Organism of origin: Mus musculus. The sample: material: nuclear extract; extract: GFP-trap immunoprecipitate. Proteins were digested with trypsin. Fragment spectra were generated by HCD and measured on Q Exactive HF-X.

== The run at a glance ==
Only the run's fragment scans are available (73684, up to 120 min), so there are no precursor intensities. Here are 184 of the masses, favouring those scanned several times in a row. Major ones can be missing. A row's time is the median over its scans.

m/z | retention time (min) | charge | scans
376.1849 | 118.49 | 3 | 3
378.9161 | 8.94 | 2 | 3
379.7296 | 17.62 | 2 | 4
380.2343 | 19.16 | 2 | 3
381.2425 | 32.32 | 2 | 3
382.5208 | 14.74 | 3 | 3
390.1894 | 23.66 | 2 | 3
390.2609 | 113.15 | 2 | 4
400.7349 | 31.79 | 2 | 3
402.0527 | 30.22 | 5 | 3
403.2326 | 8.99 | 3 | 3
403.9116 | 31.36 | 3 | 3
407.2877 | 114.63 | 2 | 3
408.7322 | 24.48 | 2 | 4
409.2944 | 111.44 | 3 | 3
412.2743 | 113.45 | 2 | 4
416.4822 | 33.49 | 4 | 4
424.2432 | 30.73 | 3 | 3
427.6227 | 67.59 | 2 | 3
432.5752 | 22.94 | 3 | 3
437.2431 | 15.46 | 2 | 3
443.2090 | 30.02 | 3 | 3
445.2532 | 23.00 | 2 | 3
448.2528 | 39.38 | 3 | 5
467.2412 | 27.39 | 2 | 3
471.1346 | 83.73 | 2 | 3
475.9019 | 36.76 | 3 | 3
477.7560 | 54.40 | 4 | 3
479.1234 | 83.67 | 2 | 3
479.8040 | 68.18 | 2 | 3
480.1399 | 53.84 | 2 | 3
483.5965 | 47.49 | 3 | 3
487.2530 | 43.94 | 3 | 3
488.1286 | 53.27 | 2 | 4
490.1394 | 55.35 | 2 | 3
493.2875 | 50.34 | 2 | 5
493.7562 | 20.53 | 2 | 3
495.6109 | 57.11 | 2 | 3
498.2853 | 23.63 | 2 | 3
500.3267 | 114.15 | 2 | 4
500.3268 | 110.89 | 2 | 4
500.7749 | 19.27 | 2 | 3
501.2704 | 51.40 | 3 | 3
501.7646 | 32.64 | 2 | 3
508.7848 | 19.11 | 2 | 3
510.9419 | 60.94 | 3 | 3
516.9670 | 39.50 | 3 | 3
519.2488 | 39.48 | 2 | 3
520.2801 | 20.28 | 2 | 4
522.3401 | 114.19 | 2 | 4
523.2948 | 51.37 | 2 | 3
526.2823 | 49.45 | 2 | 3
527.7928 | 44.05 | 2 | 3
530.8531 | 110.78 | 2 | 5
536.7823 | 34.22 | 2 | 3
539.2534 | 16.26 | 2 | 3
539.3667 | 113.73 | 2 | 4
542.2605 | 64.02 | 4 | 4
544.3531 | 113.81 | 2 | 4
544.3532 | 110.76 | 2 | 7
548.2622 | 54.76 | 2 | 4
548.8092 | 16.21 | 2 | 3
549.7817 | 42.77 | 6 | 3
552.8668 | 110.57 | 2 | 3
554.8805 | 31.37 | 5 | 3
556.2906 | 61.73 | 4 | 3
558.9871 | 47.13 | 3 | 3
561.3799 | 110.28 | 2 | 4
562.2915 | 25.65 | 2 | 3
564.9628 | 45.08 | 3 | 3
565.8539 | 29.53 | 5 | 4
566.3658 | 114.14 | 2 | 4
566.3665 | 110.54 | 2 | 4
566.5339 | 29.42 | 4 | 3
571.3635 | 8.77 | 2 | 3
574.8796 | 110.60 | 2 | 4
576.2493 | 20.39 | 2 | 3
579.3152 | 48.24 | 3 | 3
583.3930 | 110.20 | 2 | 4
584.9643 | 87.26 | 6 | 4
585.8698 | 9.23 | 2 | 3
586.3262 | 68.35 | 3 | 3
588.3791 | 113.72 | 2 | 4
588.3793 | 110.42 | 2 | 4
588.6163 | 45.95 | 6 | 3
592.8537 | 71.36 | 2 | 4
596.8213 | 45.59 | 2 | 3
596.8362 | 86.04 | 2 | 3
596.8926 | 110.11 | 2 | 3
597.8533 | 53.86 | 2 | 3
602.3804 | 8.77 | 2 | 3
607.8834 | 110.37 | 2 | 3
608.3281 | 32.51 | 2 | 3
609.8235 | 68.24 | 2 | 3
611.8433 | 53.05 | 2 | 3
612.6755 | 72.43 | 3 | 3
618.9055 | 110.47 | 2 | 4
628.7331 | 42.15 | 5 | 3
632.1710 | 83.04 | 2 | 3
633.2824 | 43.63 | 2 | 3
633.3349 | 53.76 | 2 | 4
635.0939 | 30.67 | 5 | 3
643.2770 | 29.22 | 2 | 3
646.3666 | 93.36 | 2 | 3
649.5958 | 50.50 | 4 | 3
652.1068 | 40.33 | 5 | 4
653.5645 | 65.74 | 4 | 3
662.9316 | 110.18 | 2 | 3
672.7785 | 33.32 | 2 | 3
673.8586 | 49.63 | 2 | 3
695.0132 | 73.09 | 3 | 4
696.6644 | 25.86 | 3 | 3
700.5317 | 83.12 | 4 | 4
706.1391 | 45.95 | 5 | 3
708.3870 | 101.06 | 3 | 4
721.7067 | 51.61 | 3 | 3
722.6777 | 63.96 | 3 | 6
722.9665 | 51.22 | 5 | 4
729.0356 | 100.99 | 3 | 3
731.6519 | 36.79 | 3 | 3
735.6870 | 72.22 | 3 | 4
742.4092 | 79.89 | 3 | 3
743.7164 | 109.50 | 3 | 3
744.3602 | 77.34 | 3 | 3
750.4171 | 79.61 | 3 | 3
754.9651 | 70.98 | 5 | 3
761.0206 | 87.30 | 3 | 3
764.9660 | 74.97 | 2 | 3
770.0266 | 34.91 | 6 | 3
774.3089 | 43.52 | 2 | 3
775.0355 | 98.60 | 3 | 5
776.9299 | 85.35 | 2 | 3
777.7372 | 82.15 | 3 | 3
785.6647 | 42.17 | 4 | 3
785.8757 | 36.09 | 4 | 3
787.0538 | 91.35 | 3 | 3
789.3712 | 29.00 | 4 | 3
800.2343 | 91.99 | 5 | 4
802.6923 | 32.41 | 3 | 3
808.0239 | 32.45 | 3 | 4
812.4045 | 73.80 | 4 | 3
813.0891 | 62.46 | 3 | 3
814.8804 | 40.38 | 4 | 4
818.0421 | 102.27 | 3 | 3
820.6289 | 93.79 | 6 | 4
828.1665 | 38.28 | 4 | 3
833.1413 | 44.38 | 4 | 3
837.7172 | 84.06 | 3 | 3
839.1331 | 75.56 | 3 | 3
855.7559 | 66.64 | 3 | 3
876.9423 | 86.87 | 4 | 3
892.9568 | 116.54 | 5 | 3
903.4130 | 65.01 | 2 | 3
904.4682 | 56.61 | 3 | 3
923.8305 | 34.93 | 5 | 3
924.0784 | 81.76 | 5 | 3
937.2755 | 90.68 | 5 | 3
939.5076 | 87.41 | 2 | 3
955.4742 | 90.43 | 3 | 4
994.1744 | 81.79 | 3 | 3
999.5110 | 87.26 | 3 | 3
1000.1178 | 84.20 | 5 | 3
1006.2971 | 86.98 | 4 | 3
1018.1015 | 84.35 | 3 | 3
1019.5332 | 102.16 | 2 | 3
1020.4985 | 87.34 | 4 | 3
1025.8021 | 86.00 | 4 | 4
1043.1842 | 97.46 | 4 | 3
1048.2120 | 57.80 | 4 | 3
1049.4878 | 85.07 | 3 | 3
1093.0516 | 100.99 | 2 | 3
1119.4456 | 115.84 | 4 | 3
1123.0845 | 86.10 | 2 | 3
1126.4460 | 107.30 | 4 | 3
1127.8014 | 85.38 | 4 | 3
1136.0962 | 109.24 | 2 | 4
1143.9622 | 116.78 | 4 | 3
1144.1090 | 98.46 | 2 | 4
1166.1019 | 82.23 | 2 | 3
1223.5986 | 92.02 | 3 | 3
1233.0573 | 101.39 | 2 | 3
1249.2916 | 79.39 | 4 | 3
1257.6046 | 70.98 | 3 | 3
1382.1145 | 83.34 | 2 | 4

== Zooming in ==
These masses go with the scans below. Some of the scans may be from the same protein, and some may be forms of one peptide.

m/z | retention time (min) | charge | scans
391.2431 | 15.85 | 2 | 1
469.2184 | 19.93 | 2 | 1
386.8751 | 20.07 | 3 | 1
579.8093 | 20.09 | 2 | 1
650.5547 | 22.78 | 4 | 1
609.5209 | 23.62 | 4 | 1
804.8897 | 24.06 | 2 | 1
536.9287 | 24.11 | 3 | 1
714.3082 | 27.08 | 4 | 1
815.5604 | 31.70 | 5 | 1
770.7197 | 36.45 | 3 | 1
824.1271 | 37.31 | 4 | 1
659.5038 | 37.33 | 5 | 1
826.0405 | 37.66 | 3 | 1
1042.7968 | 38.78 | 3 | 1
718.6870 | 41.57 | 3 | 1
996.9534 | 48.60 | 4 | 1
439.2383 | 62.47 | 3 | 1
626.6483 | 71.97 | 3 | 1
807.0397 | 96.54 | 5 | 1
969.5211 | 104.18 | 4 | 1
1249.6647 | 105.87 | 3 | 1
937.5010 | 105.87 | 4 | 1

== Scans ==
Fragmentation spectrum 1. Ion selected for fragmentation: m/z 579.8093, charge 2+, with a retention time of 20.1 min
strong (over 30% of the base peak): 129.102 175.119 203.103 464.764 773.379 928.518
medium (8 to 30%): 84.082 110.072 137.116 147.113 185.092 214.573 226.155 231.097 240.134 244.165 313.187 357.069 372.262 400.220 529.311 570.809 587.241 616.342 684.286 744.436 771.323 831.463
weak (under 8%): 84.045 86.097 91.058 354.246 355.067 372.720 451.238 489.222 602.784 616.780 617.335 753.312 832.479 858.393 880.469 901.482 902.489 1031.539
Potential peptides:
* TEPSKSPGSLR	99%
Source protein: Transcription factor 20 (Tcf20, Q9EPQ8)
Peak assignments: 84.045 is Imm-E-H2O, 84.082 is Imm-K-NH3, 86.097 is Imm-L/I, 175.119 is y1, 185.092 is int. PS, 203.103 is a2, 231.097 is b2, 313.187 is int. PSK, 372.720 is y7 2+, 400.220 is int. PSKS, 464.764 is y9 2+, 529.311 is y5, 570.809 is parent-H2O 2+, 616.342 is y6, 744.436 is y7, 831.463 is y8, 928.518 is y9

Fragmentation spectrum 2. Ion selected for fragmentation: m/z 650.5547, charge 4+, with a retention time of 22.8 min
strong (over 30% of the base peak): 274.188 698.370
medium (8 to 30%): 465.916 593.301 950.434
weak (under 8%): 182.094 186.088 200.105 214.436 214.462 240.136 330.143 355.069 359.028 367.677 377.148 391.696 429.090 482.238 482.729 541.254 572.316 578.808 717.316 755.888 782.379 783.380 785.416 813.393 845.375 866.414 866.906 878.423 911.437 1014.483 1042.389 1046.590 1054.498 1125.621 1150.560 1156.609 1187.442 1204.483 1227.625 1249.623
Potential peptides:
* SGGQDKGSQEDDPAASQRPPSNSGVK	90%
Source protein: Transcription factor 20 (Tcf20, Q9EPQ8)
Peak assignments: 240.136 is int. PAA, 330.143 is b4, 465.916 is y14 3+, 578.808 is y11 2+, 698.370 is y14 2+, 717.316 is b8, 755.888 is y15 2+, 785.416 is y8, 813.393 is y16 2+, 845.375 is b9, 1156.609 is y11, 1187.442 is b12-NH3, 1204.483 is b12

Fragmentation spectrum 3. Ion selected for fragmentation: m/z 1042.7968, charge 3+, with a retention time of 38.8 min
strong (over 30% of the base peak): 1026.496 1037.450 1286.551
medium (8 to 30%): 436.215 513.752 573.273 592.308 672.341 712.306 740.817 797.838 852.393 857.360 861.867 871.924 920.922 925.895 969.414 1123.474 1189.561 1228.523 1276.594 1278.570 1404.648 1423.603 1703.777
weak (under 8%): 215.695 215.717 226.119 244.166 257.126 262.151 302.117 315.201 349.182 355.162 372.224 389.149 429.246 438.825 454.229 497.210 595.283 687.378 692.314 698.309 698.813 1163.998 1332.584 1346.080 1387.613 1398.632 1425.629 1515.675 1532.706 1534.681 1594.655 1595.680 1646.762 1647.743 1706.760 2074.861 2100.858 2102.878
Potential peptides:
* (+42.01)-MQSFREQSSYHGNQQSYPQEVHSSSR	99%
Source protein: Transcription factor 20 (Tcf20, Q9EPQ8)
Peak assignments: 226.119 is int. PQ, 257.126 is int. QQ, 262.151 is y2, 302.117 is b2, 349.182 is y3, 355.162 is int. PQE, 389.149 is b3, 436.215 is y4, 454.229 is int. PQEV, 513.752 is y9 2+, 573.273 is y5, 595.283 is y10 2+, 672.341 is y6, 692.314 is b5, 712.306 is b11 2+, 740.817 is b12 2+, 797.838 is b13 2+, 852.393 is y15 2+, 861.867 is b14 2+, 920.922 is y16 2+, 925.895 is b15 2+, 969.414 is b16 2+, 1026.496 is y9, 1037.450 is y18-NH3 2+, 1123.474 is b9, 1189.561 is y10, 1276.594 is y11, 1286.551 is b10, 1346.080 is b22 2+, 1387.613 is y12-NH3, 1404.648 is y12, 1423.603 is b11, 1515.675 is y13-NH3, 1532.706 is y13, 1594.655 is b13, 1646.762 is y14, 1703.777 is y15

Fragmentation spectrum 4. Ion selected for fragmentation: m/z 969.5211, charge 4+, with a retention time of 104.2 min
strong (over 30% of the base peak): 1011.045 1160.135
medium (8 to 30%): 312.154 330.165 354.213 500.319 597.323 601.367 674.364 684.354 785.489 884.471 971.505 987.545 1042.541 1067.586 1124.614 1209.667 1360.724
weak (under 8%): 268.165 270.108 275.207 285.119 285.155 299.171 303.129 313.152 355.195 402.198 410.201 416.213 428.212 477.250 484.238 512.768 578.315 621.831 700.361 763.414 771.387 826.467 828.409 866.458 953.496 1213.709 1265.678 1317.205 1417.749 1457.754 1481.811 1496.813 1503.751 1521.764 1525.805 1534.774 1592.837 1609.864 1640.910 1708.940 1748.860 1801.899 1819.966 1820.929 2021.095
Potential peptides:
* LTDPGLSSLSALSSQVANLPNTVQHMLLSDALTPQKK	99%
Source protein: Transcription factor 20 (Tcf20, Q9EPQ8)
Peak assignments: 268.165 is int. PGL, 270.108 is int. DPG, 275.207 is y2, 285.119 is int. SSQ-H2O, 285.155 is int. VAN, 299.171 is int. QVA, 303.129 is int. SSQ, 312.154 is b3-H2O, 313.152 is int. PNT, 330.165 is b3, 354.213 is int. PQK, 355.195 is int. PGLS, 402.198 is int. SSQV, 416.213 is int. LSSQ, 484.238 is b5, 500.319 is y4, 597.323 is b6, 601.367 is y5, 674.364 is y18 3+, 684.354 is b7, 771.387 is b8, 785.489 is y7, 866.458 is b9-H2O, 884.471 is b9, 953.496 is b10-H2O, 971.505 is b10, 987.545 is y9, 1011.045 is y18 2+, 1042.541 is b11, 1067.586 is y19 2+, 1124.614 is y20 2+, 1160.135 is y21 2+, 1209.667 is y22 2+, 1213.709 is y11, 1317.205 is y24 2+, 1360.724 is y25 2+, 1457.754 is b15, 1481.811 is y13, 1592.837 is y14-NH3, 1609.864 is y14, 1708.940 is y15, 2021.095 is y18

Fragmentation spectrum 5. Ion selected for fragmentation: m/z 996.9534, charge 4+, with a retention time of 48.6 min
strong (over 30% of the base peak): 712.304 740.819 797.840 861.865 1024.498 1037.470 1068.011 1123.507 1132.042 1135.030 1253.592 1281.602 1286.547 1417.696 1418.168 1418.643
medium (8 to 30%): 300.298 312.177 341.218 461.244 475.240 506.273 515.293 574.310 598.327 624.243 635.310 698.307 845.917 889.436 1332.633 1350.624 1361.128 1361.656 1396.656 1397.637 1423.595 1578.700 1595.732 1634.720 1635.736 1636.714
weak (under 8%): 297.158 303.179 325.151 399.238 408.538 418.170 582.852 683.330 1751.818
Compared with scan 3, the neutral mass is about 858.42 Da heavier. Shared peaks include scan 3's b10, b11, b11 2+, b12 2+, b13 2+ and b14 2+. Moved by the same mass, divided by the ion's charge: scan 3's y10 2+ to 1024.498 (y17 2+ here), y15 2+ to 1281.602 (y22 2+ here).
Potential peptides:
* (+42.01)-MQSFREQSSYHGNQQSYPQEVHSSSRIEEFSPR	90%
Source protein: Transcription factor 20 (Tcf20, Q9EPQ8)
Peak assignments: 399.238 is int. RIE, 506.273 is y4, 635.310 is y5, 683.330 is y17 3+, 712.304 is b11 2+, 740.819 is b12 2+, 797.840 is b13 2+, 861.865 is b14 2+, 1024.498 is y17 2+, 1068.011 is y18 2+, 1132.042 is y19 2+, 1281.602 is y22 2+, 1286.547 is b10, 1423.595 is b11

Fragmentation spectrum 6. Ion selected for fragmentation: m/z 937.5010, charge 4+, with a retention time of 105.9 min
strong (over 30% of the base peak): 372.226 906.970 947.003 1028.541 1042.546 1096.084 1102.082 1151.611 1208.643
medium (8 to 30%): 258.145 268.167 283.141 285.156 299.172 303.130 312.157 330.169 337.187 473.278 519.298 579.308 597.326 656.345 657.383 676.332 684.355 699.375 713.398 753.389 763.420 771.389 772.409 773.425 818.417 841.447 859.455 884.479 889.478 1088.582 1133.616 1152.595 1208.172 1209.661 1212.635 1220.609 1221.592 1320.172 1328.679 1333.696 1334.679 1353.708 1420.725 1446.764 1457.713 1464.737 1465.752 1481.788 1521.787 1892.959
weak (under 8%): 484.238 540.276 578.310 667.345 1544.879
Against scan 4, the neutral mass is about 128.08 Da lighter. The peaks in common include scan 4's b3, b5, b6, b7, b8, b9 and b11. Moved by the same mass, divided by the ion's charge: scan 4's y5 to 473.278 (y4 here), y9 to 859.455 (y8 here), y13 to 1353.708 (y12 here), y14 to 1481.788 (y13 here), y18 2+ to 947.003 (y17 2+ here).
Potential peptides:
* LTDPGLSSLSALSSQVANLPNTVQHMLLSDALTPQK	99%
Source protein: Transcription factor 20 (Tcf20, Q9EPQ8)
Peak assignments: 258.145 is y2-NH3, 268.167 is int. PGL, 285.156 is int. VAN, 299.172 is int. QVA, 303.130 is int. SSQ, 312.157 is b3-H2O, 330.169 is b3, 372.226 is y3, 473.278 is y4, 484.238 is b5, 540.276 is int. PNTVQ, 579.308 is b6-H2O, 597.326 is b6, 657.383 is y6, 684.355 is b7, 753.389 is b8-H2O, 771.389 is b8, 772.409 is y7, 841.447 is y15 2+, 859.455 is y8, 884.479 is b9, 889.478 is y16-H2O 2+, 947.003 is y17 2+, 1042.546 is b11, 1088.582 is y31 3+, 1096.084 is y20 2+, 1209.661 is y22 2+, 1353.708 is y12, 1464.737 is y13-NH3, 1465.752 is y13-NH3 13C, 1481.788 is y13, 1892.959 is y17

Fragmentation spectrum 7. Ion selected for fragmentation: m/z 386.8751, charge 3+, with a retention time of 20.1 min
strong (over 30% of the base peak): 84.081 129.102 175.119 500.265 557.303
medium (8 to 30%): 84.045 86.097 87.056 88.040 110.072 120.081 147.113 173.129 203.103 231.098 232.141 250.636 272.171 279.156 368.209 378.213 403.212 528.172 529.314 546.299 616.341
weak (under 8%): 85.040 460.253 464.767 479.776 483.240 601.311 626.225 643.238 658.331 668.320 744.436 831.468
Same neutral mass as scan 1, at another charge and at about the same time. Shared peaks include that scan's b2, y1, y5, y6, y7, y8 and y9 2+.
Potential peptides:
* TEPSKSPGSLR	99%
Source protein: Transcription factor 20 (Tcf20, Q9EPQ8)
Peak assignments: 84.045 is Imm-E-H2O, 84.081 is Imm-K-NH3, 86.097 is Imm-L/I, 175.119 is y1, 203.103 is a2, 231.098 is b2, 464.767 is y9 2+, 529.314 is y5, 616.341 is y6, 744.436 is y7, 831.468 is y8

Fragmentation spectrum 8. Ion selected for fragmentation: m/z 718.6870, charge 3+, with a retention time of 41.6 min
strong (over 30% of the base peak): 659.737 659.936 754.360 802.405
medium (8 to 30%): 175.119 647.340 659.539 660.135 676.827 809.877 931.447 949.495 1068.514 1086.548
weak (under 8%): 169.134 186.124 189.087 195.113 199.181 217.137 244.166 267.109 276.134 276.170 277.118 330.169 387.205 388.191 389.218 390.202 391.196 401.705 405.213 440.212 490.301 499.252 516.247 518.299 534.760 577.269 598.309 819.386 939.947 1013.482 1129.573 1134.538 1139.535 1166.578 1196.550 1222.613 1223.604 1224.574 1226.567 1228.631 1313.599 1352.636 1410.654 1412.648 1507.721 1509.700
Potential peptides:
* KFEIEPPSSAHEPGGSLSER	99%
Source protein: Transcription factor 20 (Tcf20, Q9EPQ8)
Peak assignments: 175.119 is y1, 195.113 is int. PP, 267.109 is int. HE, 276.170 is b2, 277.118 is int. FE, 330.169 is int. LSE, 387.205 is b3-H2O, 388.191 is b3-NH3, 390.202 is int. FEI, 391.196 is y3, 401.705 is y8 2+, 405.213 is b3, 440.212 is int. PPSSA, 490.301 is a4, 499.252 is b9-H2O 2+, 518.299 is b4, 534.760 is y10 2+, 577.269 is int. PPSSAH, 647.340 is b5, 676.827 is b12 2+, 754.360 is y15 2+, 802.405 is y8, 809.877 is y16-H2O 2+, 931.447 is y9, 939.947 is y18 2+, 1013.482 is y19 2+, 1068.514 is y10, 1086.548 is b10, 1139.535 is y11, 1223.604 is b11, 1226.567 is y12, 1313.599 is y13, 1352.636 is b12, 1410.654 is y14, 1507.721 is y15

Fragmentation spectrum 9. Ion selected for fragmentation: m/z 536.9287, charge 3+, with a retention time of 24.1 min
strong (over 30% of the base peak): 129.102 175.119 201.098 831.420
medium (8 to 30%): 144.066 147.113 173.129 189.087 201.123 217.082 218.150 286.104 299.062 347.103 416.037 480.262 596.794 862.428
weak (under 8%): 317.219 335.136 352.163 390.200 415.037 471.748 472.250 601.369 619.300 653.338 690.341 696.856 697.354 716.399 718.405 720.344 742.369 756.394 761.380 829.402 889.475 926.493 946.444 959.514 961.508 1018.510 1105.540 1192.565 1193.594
Potential peptides:
* DTSLSSEGNTKVNEK	99%
Source protein: Transcription factor 20 (Tcf20, Q9EPQ8)
Peak assignments: 129.102 is y1-H2O, 147.113 is y1, 189.087 is a2, 217.082 is b2, 286.104 is b3-H2O, 390.200 is y3, 472.250 is y4-NH3, 596.794 is y11 2+, 653.338 is y12 2+, 696.856 is y13 2+, 697.354 is y13 2+ 13C, 718.405 is y6, 889.475 is y8, 1018.510 is y9, 1105.540 is y10, 1192.565 is y11
Likely also present: IKDDNGLVAK, 2+, precursor 536.80. Ions: 218.150 is y2, 317.219 is y3, 601.369 is y6, 716.399 is y7, 756.394 is b7, 831.420 is y8, 926.493 is b9, 959.514 is y9

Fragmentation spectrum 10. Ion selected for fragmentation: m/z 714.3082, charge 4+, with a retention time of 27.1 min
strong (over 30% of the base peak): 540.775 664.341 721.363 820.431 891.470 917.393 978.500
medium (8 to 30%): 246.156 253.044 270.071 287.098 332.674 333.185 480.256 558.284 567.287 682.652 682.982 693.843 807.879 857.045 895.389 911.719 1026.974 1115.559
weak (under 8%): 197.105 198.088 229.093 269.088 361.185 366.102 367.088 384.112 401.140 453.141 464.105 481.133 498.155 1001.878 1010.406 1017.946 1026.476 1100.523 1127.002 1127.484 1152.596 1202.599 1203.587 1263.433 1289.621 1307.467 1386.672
Potential peptides:
* NGDNNSSNHNGEGNGPSSHSAVGPSFTGR	99%
Source protein: Transcription factor 20 (Tcf20, Q9EPQ8)
Peak assignments: 229.093 is int. NN, 269.088 is b3-H2O, 270.071 is b3-NH3, 287.098 is b3, 332.674 is y6 2+, 333.185 is y3, 361.185 is y7 2+, 384.112 is b4-NH3, 401.140 is b4, 480.256 is y4, 498.155 is b5-NH3, 558.284 is y11 2+, 567.287 is y5, 664.341 is y6, 693.843 is y14 2+, 721.363 is y7, 807.879 is y17 2+, 820.431 is y8, 891.470 is y9, 978.500 is y10, 1017.946 is y21-NH3 2+, 1026.476 is y21 2+, 1026.974 is y21 2+ 13C, 1115.559 is y11, 1127.002 is y23 2+, 1202.599 is y12, 1289.621 is y13, 1386.672 is y14

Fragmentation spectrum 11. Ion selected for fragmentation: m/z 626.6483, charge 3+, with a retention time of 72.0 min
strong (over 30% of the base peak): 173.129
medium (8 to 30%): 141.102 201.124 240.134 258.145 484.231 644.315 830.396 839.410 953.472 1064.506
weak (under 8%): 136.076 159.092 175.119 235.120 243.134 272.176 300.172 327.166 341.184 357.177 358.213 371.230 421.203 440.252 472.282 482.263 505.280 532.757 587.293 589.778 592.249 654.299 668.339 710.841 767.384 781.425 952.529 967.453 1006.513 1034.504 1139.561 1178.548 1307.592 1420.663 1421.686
Potential peptides:
* SIGSLLENPHWGPWER	99%
Source protein: Transcription factor 20 (Tcf20, Q9EPQ8)
Peak assignments: 159.092 is Imm-W, 173.129 is a2, 175.119 is y1, 201.124 is b2, 235.120 is int. PH, 240.134 is b3-H2O, 243.134 is int. LE, 258.145 is b3, 327.166 is b4-H2O, 357.177 is int. LEN, 371.230 is int. IGSL, 440.252 is b5-H2O, 484.231 is y7 2+, 532.757 is y8 2+, 587.293 is y4, 589.778 is y9 2+, 644.315 is y5, 654.299 is y10 2+, 710.841 is y11 2+, 767.384 is y12 2+, 830.396 is y6, 839.410 is y14 2+, 967.453 is y7, 1064.506 is y8, 1178.548 is y9, 1307.592 is y10, 1420.663 is y11
Likely also present: LWGDIYFNPK, 2+, precursor 626.82. Ions: 300.172 is b2, 505.280 is y4, 668.339 is y5, 781.425 is y6, 953.472 is y8

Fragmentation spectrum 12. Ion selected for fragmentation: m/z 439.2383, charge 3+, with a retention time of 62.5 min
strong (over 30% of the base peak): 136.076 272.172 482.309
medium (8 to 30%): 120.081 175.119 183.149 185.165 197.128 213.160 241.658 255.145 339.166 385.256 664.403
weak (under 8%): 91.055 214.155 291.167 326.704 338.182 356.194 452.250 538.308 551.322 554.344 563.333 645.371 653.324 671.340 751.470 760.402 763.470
Potential peptides:
* QINLSDYPIPR	99%
Source protein: Transcription factor 20 (Tcf20, Q9EPQ8)
Peak assignments: 136.076 is Imm-Y, 175.119 is y1, 214.155 is a2, 241.658 is y4 2+, 255.145 is y2-NH3, 272.172 is y2, 338.182 is b3-H2O, 339.166 is b3-NH3, 356.194 is b3, 385.256 is y3, 452.250 is b4-NH3, 482.309 is y4, 645.371 is y5, 653.324 is b6-H2O, 671.340 is b6, 760.402 is y6
Likely also present: LVLLFSGK, 2+, precursor 438.78. Ions: 213.160 is b2, 291.167 is y3, 551.322 is y5, 664.403 is y6, 763.470 is y7

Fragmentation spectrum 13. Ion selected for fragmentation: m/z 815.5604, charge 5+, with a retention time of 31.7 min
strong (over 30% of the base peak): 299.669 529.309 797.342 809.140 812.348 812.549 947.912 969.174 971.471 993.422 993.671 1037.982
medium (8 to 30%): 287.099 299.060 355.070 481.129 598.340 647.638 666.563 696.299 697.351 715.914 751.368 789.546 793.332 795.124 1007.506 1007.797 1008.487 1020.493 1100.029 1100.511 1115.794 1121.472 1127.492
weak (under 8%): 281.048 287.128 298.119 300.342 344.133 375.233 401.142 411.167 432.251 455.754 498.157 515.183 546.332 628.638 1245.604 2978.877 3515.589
Potential peptides:
* NGDNNSSNHNGEGNGPSSHSAVGPSFTGRTEPSKS(+79.97)PGSLR	90%
Source protein: Transcription factor 20 (Tcf20, Q9EPQ8)
Peak assignments: 287.099 is b3, 299.669 is y6-H3PO4 2+, 375.233 is y3, 401.142 is b4, 432.251 is y4, 455.754 is y9-H3PO4 2+, 498.157 is b5-NH3, 515.183 is b5, 529.309 is y5, 598.340 is y6-H3PO4, 628.638 is y17 3+, 647.638 is y18 3+, 696.299 is y6, 1008.487 is y9, 1020.493 is y19 2+

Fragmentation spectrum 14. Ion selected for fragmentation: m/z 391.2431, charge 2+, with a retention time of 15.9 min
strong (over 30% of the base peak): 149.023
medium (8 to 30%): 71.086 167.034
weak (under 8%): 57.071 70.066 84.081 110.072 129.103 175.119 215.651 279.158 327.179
Potential peptides:
* KPGARPR	60%
Source protein: a variant or close relative of Transcription factor 20 (Tcf20, Q9EPQ8), if the peptide is right
Peak assignments: 70.066 is Imm-P, 84.081 is Imm-K-NH3, 175.119 is y1

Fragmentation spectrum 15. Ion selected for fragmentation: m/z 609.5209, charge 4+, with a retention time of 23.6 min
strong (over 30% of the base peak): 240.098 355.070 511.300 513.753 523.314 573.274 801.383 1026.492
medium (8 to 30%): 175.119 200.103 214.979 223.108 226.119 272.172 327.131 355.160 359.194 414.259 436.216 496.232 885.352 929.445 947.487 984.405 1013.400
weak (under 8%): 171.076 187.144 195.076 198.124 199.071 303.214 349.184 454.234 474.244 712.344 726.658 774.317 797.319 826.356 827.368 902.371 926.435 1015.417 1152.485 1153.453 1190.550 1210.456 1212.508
Relative to scan 3, the neutral mass is about 691.31 Da lighter. The peaks in common include that scan's y3, y4, y5, y9 and y9 2+.
Potential peptides:
* EQSSYHGNQQSYPQEVHSSSR	90%
Source protein: Transcription factor 20 (Tcf20, Q9EPQ8)
Peak assignments: 175.119 is y1, 198.124 is int. PQ-CO, 226.119 is int. PQ, 240.098 is b2-H2O, 327.131 is b3-H2O, 349.184 is y3, 355.160 is int. PQE, 436.216 is y4, 513.753 is y9 2+, 573.274 is y5, 726.658 is y19 3+, 801.383 is y7, 885.352 is b8-H2O, 929.445 is y8, 1013.400 is b9-H2O, 1026.492 is y9

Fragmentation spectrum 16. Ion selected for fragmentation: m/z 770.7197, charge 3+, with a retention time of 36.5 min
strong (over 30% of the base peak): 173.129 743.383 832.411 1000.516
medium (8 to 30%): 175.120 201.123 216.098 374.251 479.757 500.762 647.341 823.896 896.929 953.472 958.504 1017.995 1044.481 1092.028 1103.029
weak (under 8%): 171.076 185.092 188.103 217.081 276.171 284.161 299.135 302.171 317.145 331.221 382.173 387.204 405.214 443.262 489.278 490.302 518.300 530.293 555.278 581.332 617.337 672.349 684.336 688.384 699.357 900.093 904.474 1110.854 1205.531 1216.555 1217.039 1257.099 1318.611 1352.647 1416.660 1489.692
Relative to scan 8, this peptide measures about 156.10 Da heavier. Recurring here: that scan's b2, b3, b4, b5, b12 and y1. Shifted by that mass, divided by the ion's charge: scan 8's y8 to 958.504 (y9 here), y8 2+ to 479.757 (y9 2+ here), y15 2+ to 832.411 (y16 2+ here), y18 2+ to 1017.995 (y19 2+ here).
Potential peptides:
* KFEIEPPSSAHEPGGSLSERR	90%
Source protein: Transcription factor 20 (Tcf20, Q9EPQ8)
Peak assignments: 175.120 is y1, 276.171 is b2, 299.135 is int. PGGS, 331.221 is y2, 387.204 is b3-H2O, 405.214 is b3, 479.757 is y9 2+, 490.302 is a4, 518.300 is b4, 647.341 is b5, 823.896 is y16-NH3 2+, 832.411 is y16 2+, 896.929 is y17 2+, 953.472 is y18 2+, 958.504 is y9, 1017.995 is y19 2+, 1352.647 is b12, 1489.692 is b14-NH3

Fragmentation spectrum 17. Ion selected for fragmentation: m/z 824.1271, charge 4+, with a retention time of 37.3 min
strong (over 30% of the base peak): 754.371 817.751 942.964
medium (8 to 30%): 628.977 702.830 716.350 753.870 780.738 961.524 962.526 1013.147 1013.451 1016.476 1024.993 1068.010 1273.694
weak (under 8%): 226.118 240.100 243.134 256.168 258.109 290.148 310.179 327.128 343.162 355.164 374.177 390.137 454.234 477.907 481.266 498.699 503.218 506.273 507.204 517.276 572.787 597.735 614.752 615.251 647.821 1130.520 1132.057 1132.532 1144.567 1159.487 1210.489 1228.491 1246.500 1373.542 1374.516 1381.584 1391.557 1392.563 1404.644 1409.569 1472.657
Against scan 5, this peptide measures about 691.31 Da lighter. Shared peaks include that scan's y4, y18 2+ and y19 2+.
Potential peptides:
* EQSSYHGNQQSYPQEVHSSSRIEEFSPR	90%
Source protein: Transcription factor 20 (Tcf20, Q9EPQ8)
Peak assignments: 226.118 is int. PQ, 240.100 is b2-H2O, 243.134 is int. IE, 258.109 is b2, 327.128 is b3-H2O, 355.164 is int. PQE, 477.907 is y12 3+, 506.273 is y4, 507.204 is b9-H2O 2+, 517.276 is y8 2+, 614.752 is b11-H2O 2+, 615.251 is b11-NH3 2+, 628.977 is y16 3+, 647.821 is y11 2+, 716.350 is y12 2+, 942.964 is y16 2+, 1068.010 is y18 2+, 1132.057 is y19 2+, 1159.487 is b10, 1228.491 is b11-H2O, 1246.500 is b11, 1381.584 is a12, 1391.557 is b12-H2O, 1392.563 is b12-NH3, 1409.569 is b12

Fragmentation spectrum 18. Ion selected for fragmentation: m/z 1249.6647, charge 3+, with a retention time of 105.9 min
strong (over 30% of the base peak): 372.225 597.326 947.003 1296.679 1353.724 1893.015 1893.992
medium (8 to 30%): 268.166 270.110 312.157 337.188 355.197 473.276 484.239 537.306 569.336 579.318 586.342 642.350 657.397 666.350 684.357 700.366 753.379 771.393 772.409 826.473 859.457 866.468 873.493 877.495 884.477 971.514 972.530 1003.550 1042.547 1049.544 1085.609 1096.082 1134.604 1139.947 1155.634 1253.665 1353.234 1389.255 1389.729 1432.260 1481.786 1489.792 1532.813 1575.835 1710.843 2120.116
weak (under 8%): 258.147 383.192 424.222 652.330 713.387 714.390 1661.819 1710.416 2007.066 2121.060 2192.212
The same neutral mass as scan 6, at another charge and at about the same time. Shared peaks include that scan's y3, y4, y6, y8, y12, y13, y17 2+ and y20 2+.
Potential peptides:
* LTDPGLSSLSALSSQVANLPNTVQHMLLSDALTPQK	99%
Source protein: Transcription factor 20 (Tcf20, Q9EPQ8)
Peak assignments: 258.147 is y2-NH3, 268.166 is int. PGL, 270.110 is int. DPG, 312.157 is b3-H2O, 355.197 is y3-NH3, 372.225 is y3, 383.192 is int. DPGL, 473.276 is y4, 484.239 is b5, 569.336 is y5-NH3, 579.318 is b6-H2O, 597.326 is b6, 657.397 is y6, 666.350 is b7-H2O, 684.357 is b7, 753.379 is b8-H2O, 771.393 is b8, 859.457 is y8, 866.468 is b9-H2O, 884.477 is b9, 947.003 is y17 2+, 971.514 is b10, 972.530 is y9, 1003.550 is y18 2+, 1042.547 is b11, 1085.609 is y10, 1096.082 is y20 2+, 1139.947 is y33 3+, 1155.634 is b12, 1296.679 is y24 2+, 1353.234 is y25 2+, 1353.724 is y12, 1432.260 is y27 2+, 1481.786 is y13, 1575.835 is y30 2+, 1893.015 is y17, 2120.116 is y19

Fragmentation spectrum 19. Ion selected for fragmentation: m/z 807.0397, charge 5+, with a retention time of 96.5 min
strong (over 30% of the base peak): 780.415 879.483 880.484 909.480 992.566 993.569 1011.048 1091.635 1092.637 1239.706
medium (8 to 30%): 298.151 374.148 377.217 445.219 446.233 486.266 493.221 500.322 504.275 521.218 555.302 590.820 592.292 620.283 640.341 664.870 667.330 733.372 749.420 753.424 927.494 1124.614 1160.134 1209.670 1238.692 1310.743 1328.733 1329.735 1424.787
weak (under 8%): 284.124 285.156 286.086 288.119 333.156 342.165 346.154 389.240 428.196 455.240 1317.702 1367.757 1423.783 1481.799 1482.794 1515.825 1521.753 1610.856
Relative to scan 4, the neutral mass is about 156.11 Da heavier. Shared peaks include scan 4's y4, y13, y18 2+, y20 2+, y21 2+ and y22 2+. Moved by the same mass: scan 4's b3 to 486.266 (b4 here), b5 to 640.341 (b6 here), b6 to 753.424 (b7 here), b8 to 927.494 (b9 here).
Potential peptides:
* RLTDPGLSSLSALSSQVANLPNTVQHMLLSDALTPQKK	90%
Source protein: Transcription factor 20 (Tcf20, Q9EPQ8)
Peak assignments: 285.156 is int. VAN, 377.217 is b7 2+, 455.240 is b9-H2O 2+, 486.266 is b4, 500.322 is y4, 555.302 is b11-H2O 2+, 590.820 is b12-H2O 2+, 640.341 is b6, 753.424 is b7, 909.480 is b9-H2O, 927.494 is b9, 1011.048 is y18 2+, 1124.614 is y20 2+, 1160.134 is y21 2+, 1209.670 is y22 2+, 1481.799 is y13, 1482.794 is y13 13C
Likely also present: GMGGAFVLVLYDEIK, 2+, precursor 806.43. Ions: 374.148 is b5, 389.240 is y3, 521.218 is b6, 620.283 is b7, 667.330 is y5, 733.372 is b8, 780.415 is y6, 879.483 is y7, 992.566 is y8, 1091.635 is y9, 1423.783 is y13

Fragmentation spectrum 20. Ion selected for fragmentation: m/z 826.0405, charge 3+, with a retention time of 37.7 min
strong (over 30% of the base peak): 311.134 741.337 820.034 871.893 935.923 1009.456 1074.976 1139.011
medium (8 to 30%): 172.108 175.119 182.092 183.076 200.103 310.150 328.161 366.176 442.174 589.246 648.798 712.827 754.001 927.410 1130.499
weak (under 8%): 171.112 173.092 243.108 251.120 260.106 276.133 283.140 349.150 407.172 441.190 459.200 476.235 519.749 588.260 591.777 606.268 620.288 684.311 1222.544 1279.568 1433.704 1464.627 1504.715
Potential peptides:
* QAQMFQNFGGAGGGSSGTGSSSSGRR	99%
Source protein: Transcription factor 20 (Tcf20, Q9EPQ8)
Peak assignments: 172.108 is a2, 175.119 is y1, 182.092 is b2-H2O, 183.076 is b2-NH3, 200.103 is b2, 243.108 is int. QN, 260.106 is int. QM, 276.133 is int. FQ, 310.150 is b3-H2O, 311.134 is b3-NH3, 328.161 is b3, 407.172 is int. QMF, 441.190 is b4-H2O, 442.174 is b4-NH3, 459.200 is b4, 476.235 is y10 2+, 519.749 is y11 2+, 588.260 is b5-H2O, 589.246 is b5-NH3, 591.777 is y13 2+, 606.268 is b5, 620.288 is y14 2+, 648.798 is y15 2+, 684.311 is y16 2+, 712.827 is y17 2+, 741.337 is y18 2+, 820.034 is parent-H2O 3+, 871.893 is y20 2+, 927.410 is y21-NH3 2+, 935.923 is y21 2+, 1009.456 is y22 2+, 1074.976 is y23 2+, 1130.499 is y24-NH3 2+, 1139.011 is y24 2+, 1222.544 is y14-NH3, 1279.568 is y15-NH3

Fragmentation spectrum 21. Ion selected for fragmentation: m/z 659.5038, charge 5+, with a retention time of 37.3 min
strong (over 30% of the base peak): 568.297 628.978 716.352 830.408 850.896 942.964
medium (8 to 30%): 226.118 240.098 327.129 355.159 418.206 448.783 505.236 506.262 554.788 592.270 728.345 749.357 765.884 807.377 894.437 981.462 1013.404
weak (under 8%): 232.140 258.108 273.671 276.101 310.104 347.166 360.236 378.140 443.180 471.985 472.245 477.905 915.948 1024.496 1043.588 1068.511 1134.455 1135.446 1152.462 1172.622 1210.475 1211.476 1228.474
The same neutral mass as scan 17, at another charge and at about the same time. Shared peaks include scan 17's b2, y12 2+, y12 3+, y16 2+ and y16 3+.
Potential peptides:
* EQSSYHGNQQSYPQEVHSSSRIEEFSPR	90%
Source protein: Transcription factor 20 (Tcf20, Q9EPQ8)
Peak assignments: 226.118 is int. PQ, 240.098 is b2-H2O, 258.108 is b2, 327.129 is b3-H2O, 355.159 is int. PQE, 418.206 is int. SSSR, 443.180 is b8-H2O 2+, 477.905 is y12 3+, 628.978 is y16 3+, 716.352 is y12 2+, 765.884 is y13 2+, 830.408 is y14 2+, 894.437 is y15 2+, 942.964 is y16 2+, 1013.404 is b9-H2O, 1024.496 is y17 2+

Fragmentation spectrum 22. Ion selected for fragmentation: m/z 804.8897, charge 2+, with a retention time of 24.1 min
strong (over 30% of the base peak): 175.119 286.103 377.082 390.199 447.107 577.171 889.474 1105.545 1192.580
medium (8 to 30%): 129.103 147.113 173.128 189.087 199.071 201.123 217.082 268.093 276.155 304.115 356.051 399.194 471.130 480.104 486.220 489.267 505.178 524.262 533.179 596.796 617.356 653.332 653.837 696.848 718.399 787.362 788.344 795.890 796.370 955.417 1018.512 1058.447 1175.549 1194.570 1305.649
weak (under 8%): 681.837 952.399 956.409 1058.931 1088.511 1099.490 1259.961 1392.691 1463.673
Same neutral mass as scan 9, in a different charge state and at about the same time. Shared peaks include that scan's y6, y8, y9, y10, y11, y11 2+, y12 2+ and y13 2+.
Potential peptides:
* DTSLSSEGNTKVNEK	99%
Source protein: Transcription factor 20 (Tcf20, Q9EPQ8)
Peak assignments: 129.103 is y1-H2O, 147.113 is y1, 173.128 is int. SL-CO, 189.087 is a2, 199.071 is b2-H2O, 201.123 is int. SL, 217.082 is b2, 276.155 is y2, 286.103 is b3-H2O, 304.115 is b3, 390.199 is y3, 399.194 is b4-H2O, 486.220 is b5-H2O, 489.267 is y4, 596.796 is y11 2+, 617.356 is y5, 653.332 is y12 2+, 653.837 is y12 2+ 13C, 696.848 is y13 2+, 718.399 is y6, 795.890 is parent-H2O 2+, 796.370 is parent-NH3 2+, 889.474 is y8, 1018.512 is y9, 1088.511 is y10-NH3, 1105.545 is y10, 1175.549 is y11-NH3, 1192.580 is y11, 1305.649 is y12, 1392.691 is y13

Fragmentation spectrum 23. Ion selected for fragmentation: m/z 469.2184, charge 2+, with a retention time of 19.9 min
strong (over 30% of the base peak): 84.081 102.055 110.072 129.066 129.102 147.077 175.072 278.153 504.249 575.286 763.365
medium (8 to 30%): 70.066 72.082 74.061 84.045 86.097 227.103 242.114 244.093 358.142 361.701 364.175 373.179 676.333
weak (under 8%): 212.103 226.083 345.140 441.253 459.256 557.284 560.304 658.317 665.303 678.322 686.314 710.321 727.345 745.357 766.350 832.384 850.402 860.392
Potential peptides:
* SSSTAPEMK	99%
Source protein: Transcription factor 20 (Tcf20, Q9EPQ8)
Peak assignments: 70.066 is Imm-P, 74.061 is Imm-T, 84.045 is Imm-E-H2O, 84.081 is Imm-K-NH3, 102.055 is Imm-E, 129.102 is y1-H2O, 147.077 is a2, 175.072 is b2, 227.103 is int. PE, 244.093 is b3-H2O, 278.153 is y2, 345.140 is b4-H2O, 358.142 is int. PEM, 373.179 is y7-H2O 2+, 504.249 is y4, 575.286 is y5, 658.317 is y6-H2O, 676.333 is y6, 745.357 is y7-H2O, 763.365 is y7, 832.384 is y8-H2O, 850.402 is y8

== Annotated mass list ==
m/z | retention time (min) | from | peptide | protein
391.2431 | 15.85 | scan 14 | KPGARPR (uncertain) | a variant or close relative of Tcf20, if the peptide is right
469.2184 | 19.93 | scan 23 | SSSTAPEMK | Tcf20
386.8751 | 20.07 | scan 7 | TEPSKSPGSLR | Tcf20
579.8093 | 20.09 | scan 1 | TEPSKSPGSLR | Tcf20
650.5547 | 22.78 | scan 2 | SGGQDKGSQEDDPAASQRPPSNSGVK | Tcf20
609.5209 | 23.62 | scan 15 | EQSSYHGNQQSYPQEVHSSSR | Tcf20
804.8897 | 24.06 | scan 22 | DTSLSSEGNTKVNEK | Tcf20
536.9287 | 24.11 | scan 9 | DTSLSSEGNTKVNEK | Tcf20
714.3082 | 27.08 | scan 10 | NGDNNSSNHNGEGNGPSSHSAVGPSFTGR | Tcf20
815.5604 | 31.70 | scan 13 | NGDNNSSNHNGEGNGPSSHSAVGPSFTGRTEPSKS(+79.97)PGSLR | Tcf20
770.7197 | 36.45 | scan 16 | KFEIEPPSSAHEPGGSLSERR | Tcf20
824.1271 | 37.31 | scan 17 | EQSSYHGNQQSYPQEVHSSSRIEEFSPR | Tcf20
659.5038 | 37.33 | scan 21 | EQSSYHGNQQSYPQEVHSSSRIEEFSPR | Tcf20
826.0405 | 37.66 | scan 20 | QAQMFQNFGGAGGGSSGTGSSSSGRR | Tcf20
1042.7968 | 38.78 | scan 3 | (+42.01)-MQSFREQSSYHGNQQSYPQEVHSSSR | Tcf20
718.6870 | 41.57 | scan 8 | KFEIEPPSSAHEPGGSLSER | Tcf20
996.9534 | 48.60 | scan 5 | (+42.01)-MQSFREQSSYHGNQQSYPQEVHSSSRIEEFSPR | Tcf20
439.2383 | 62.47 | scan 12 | QINLSDYPIPR | Tcf20
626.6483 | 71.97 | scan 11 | SIGSLLENPHWGPWER | Tcf20
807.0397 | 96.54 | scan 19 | RLTDPGLSSLSALSSQVANLPNTVQHMLLSDALTPQKK | Tcf20
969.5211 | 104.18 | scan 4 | LTDPGLSSLSALSSQVANLPNTVQHMLLSDALTPQKK | Tcf20
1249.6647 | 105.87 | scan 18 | LTDPGLSSLSALSSQVANLPNTVQHMLLSDALTPQK | Tcf20
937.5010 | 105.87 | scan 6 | LTDPGLSSLSALSSQVANLPNTVQHMLLSDALTPQK | Tcf20

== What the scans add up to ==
- Scans 1, 2, 3, 4, 5, 6, 7, 8, 9, 10, 11, 12, 13, 15, 16, 17, 18, 19, 20, 21, 22 and 23: 18 peptides of Transcription factor 20 (Tcf20, Q9EPQ8). These scans cover residues 1-59, 475-512, 617-631, 649-674, 696-735, 836-851 and 853-893 of its 1987 residues. Scan 14 may belong here too.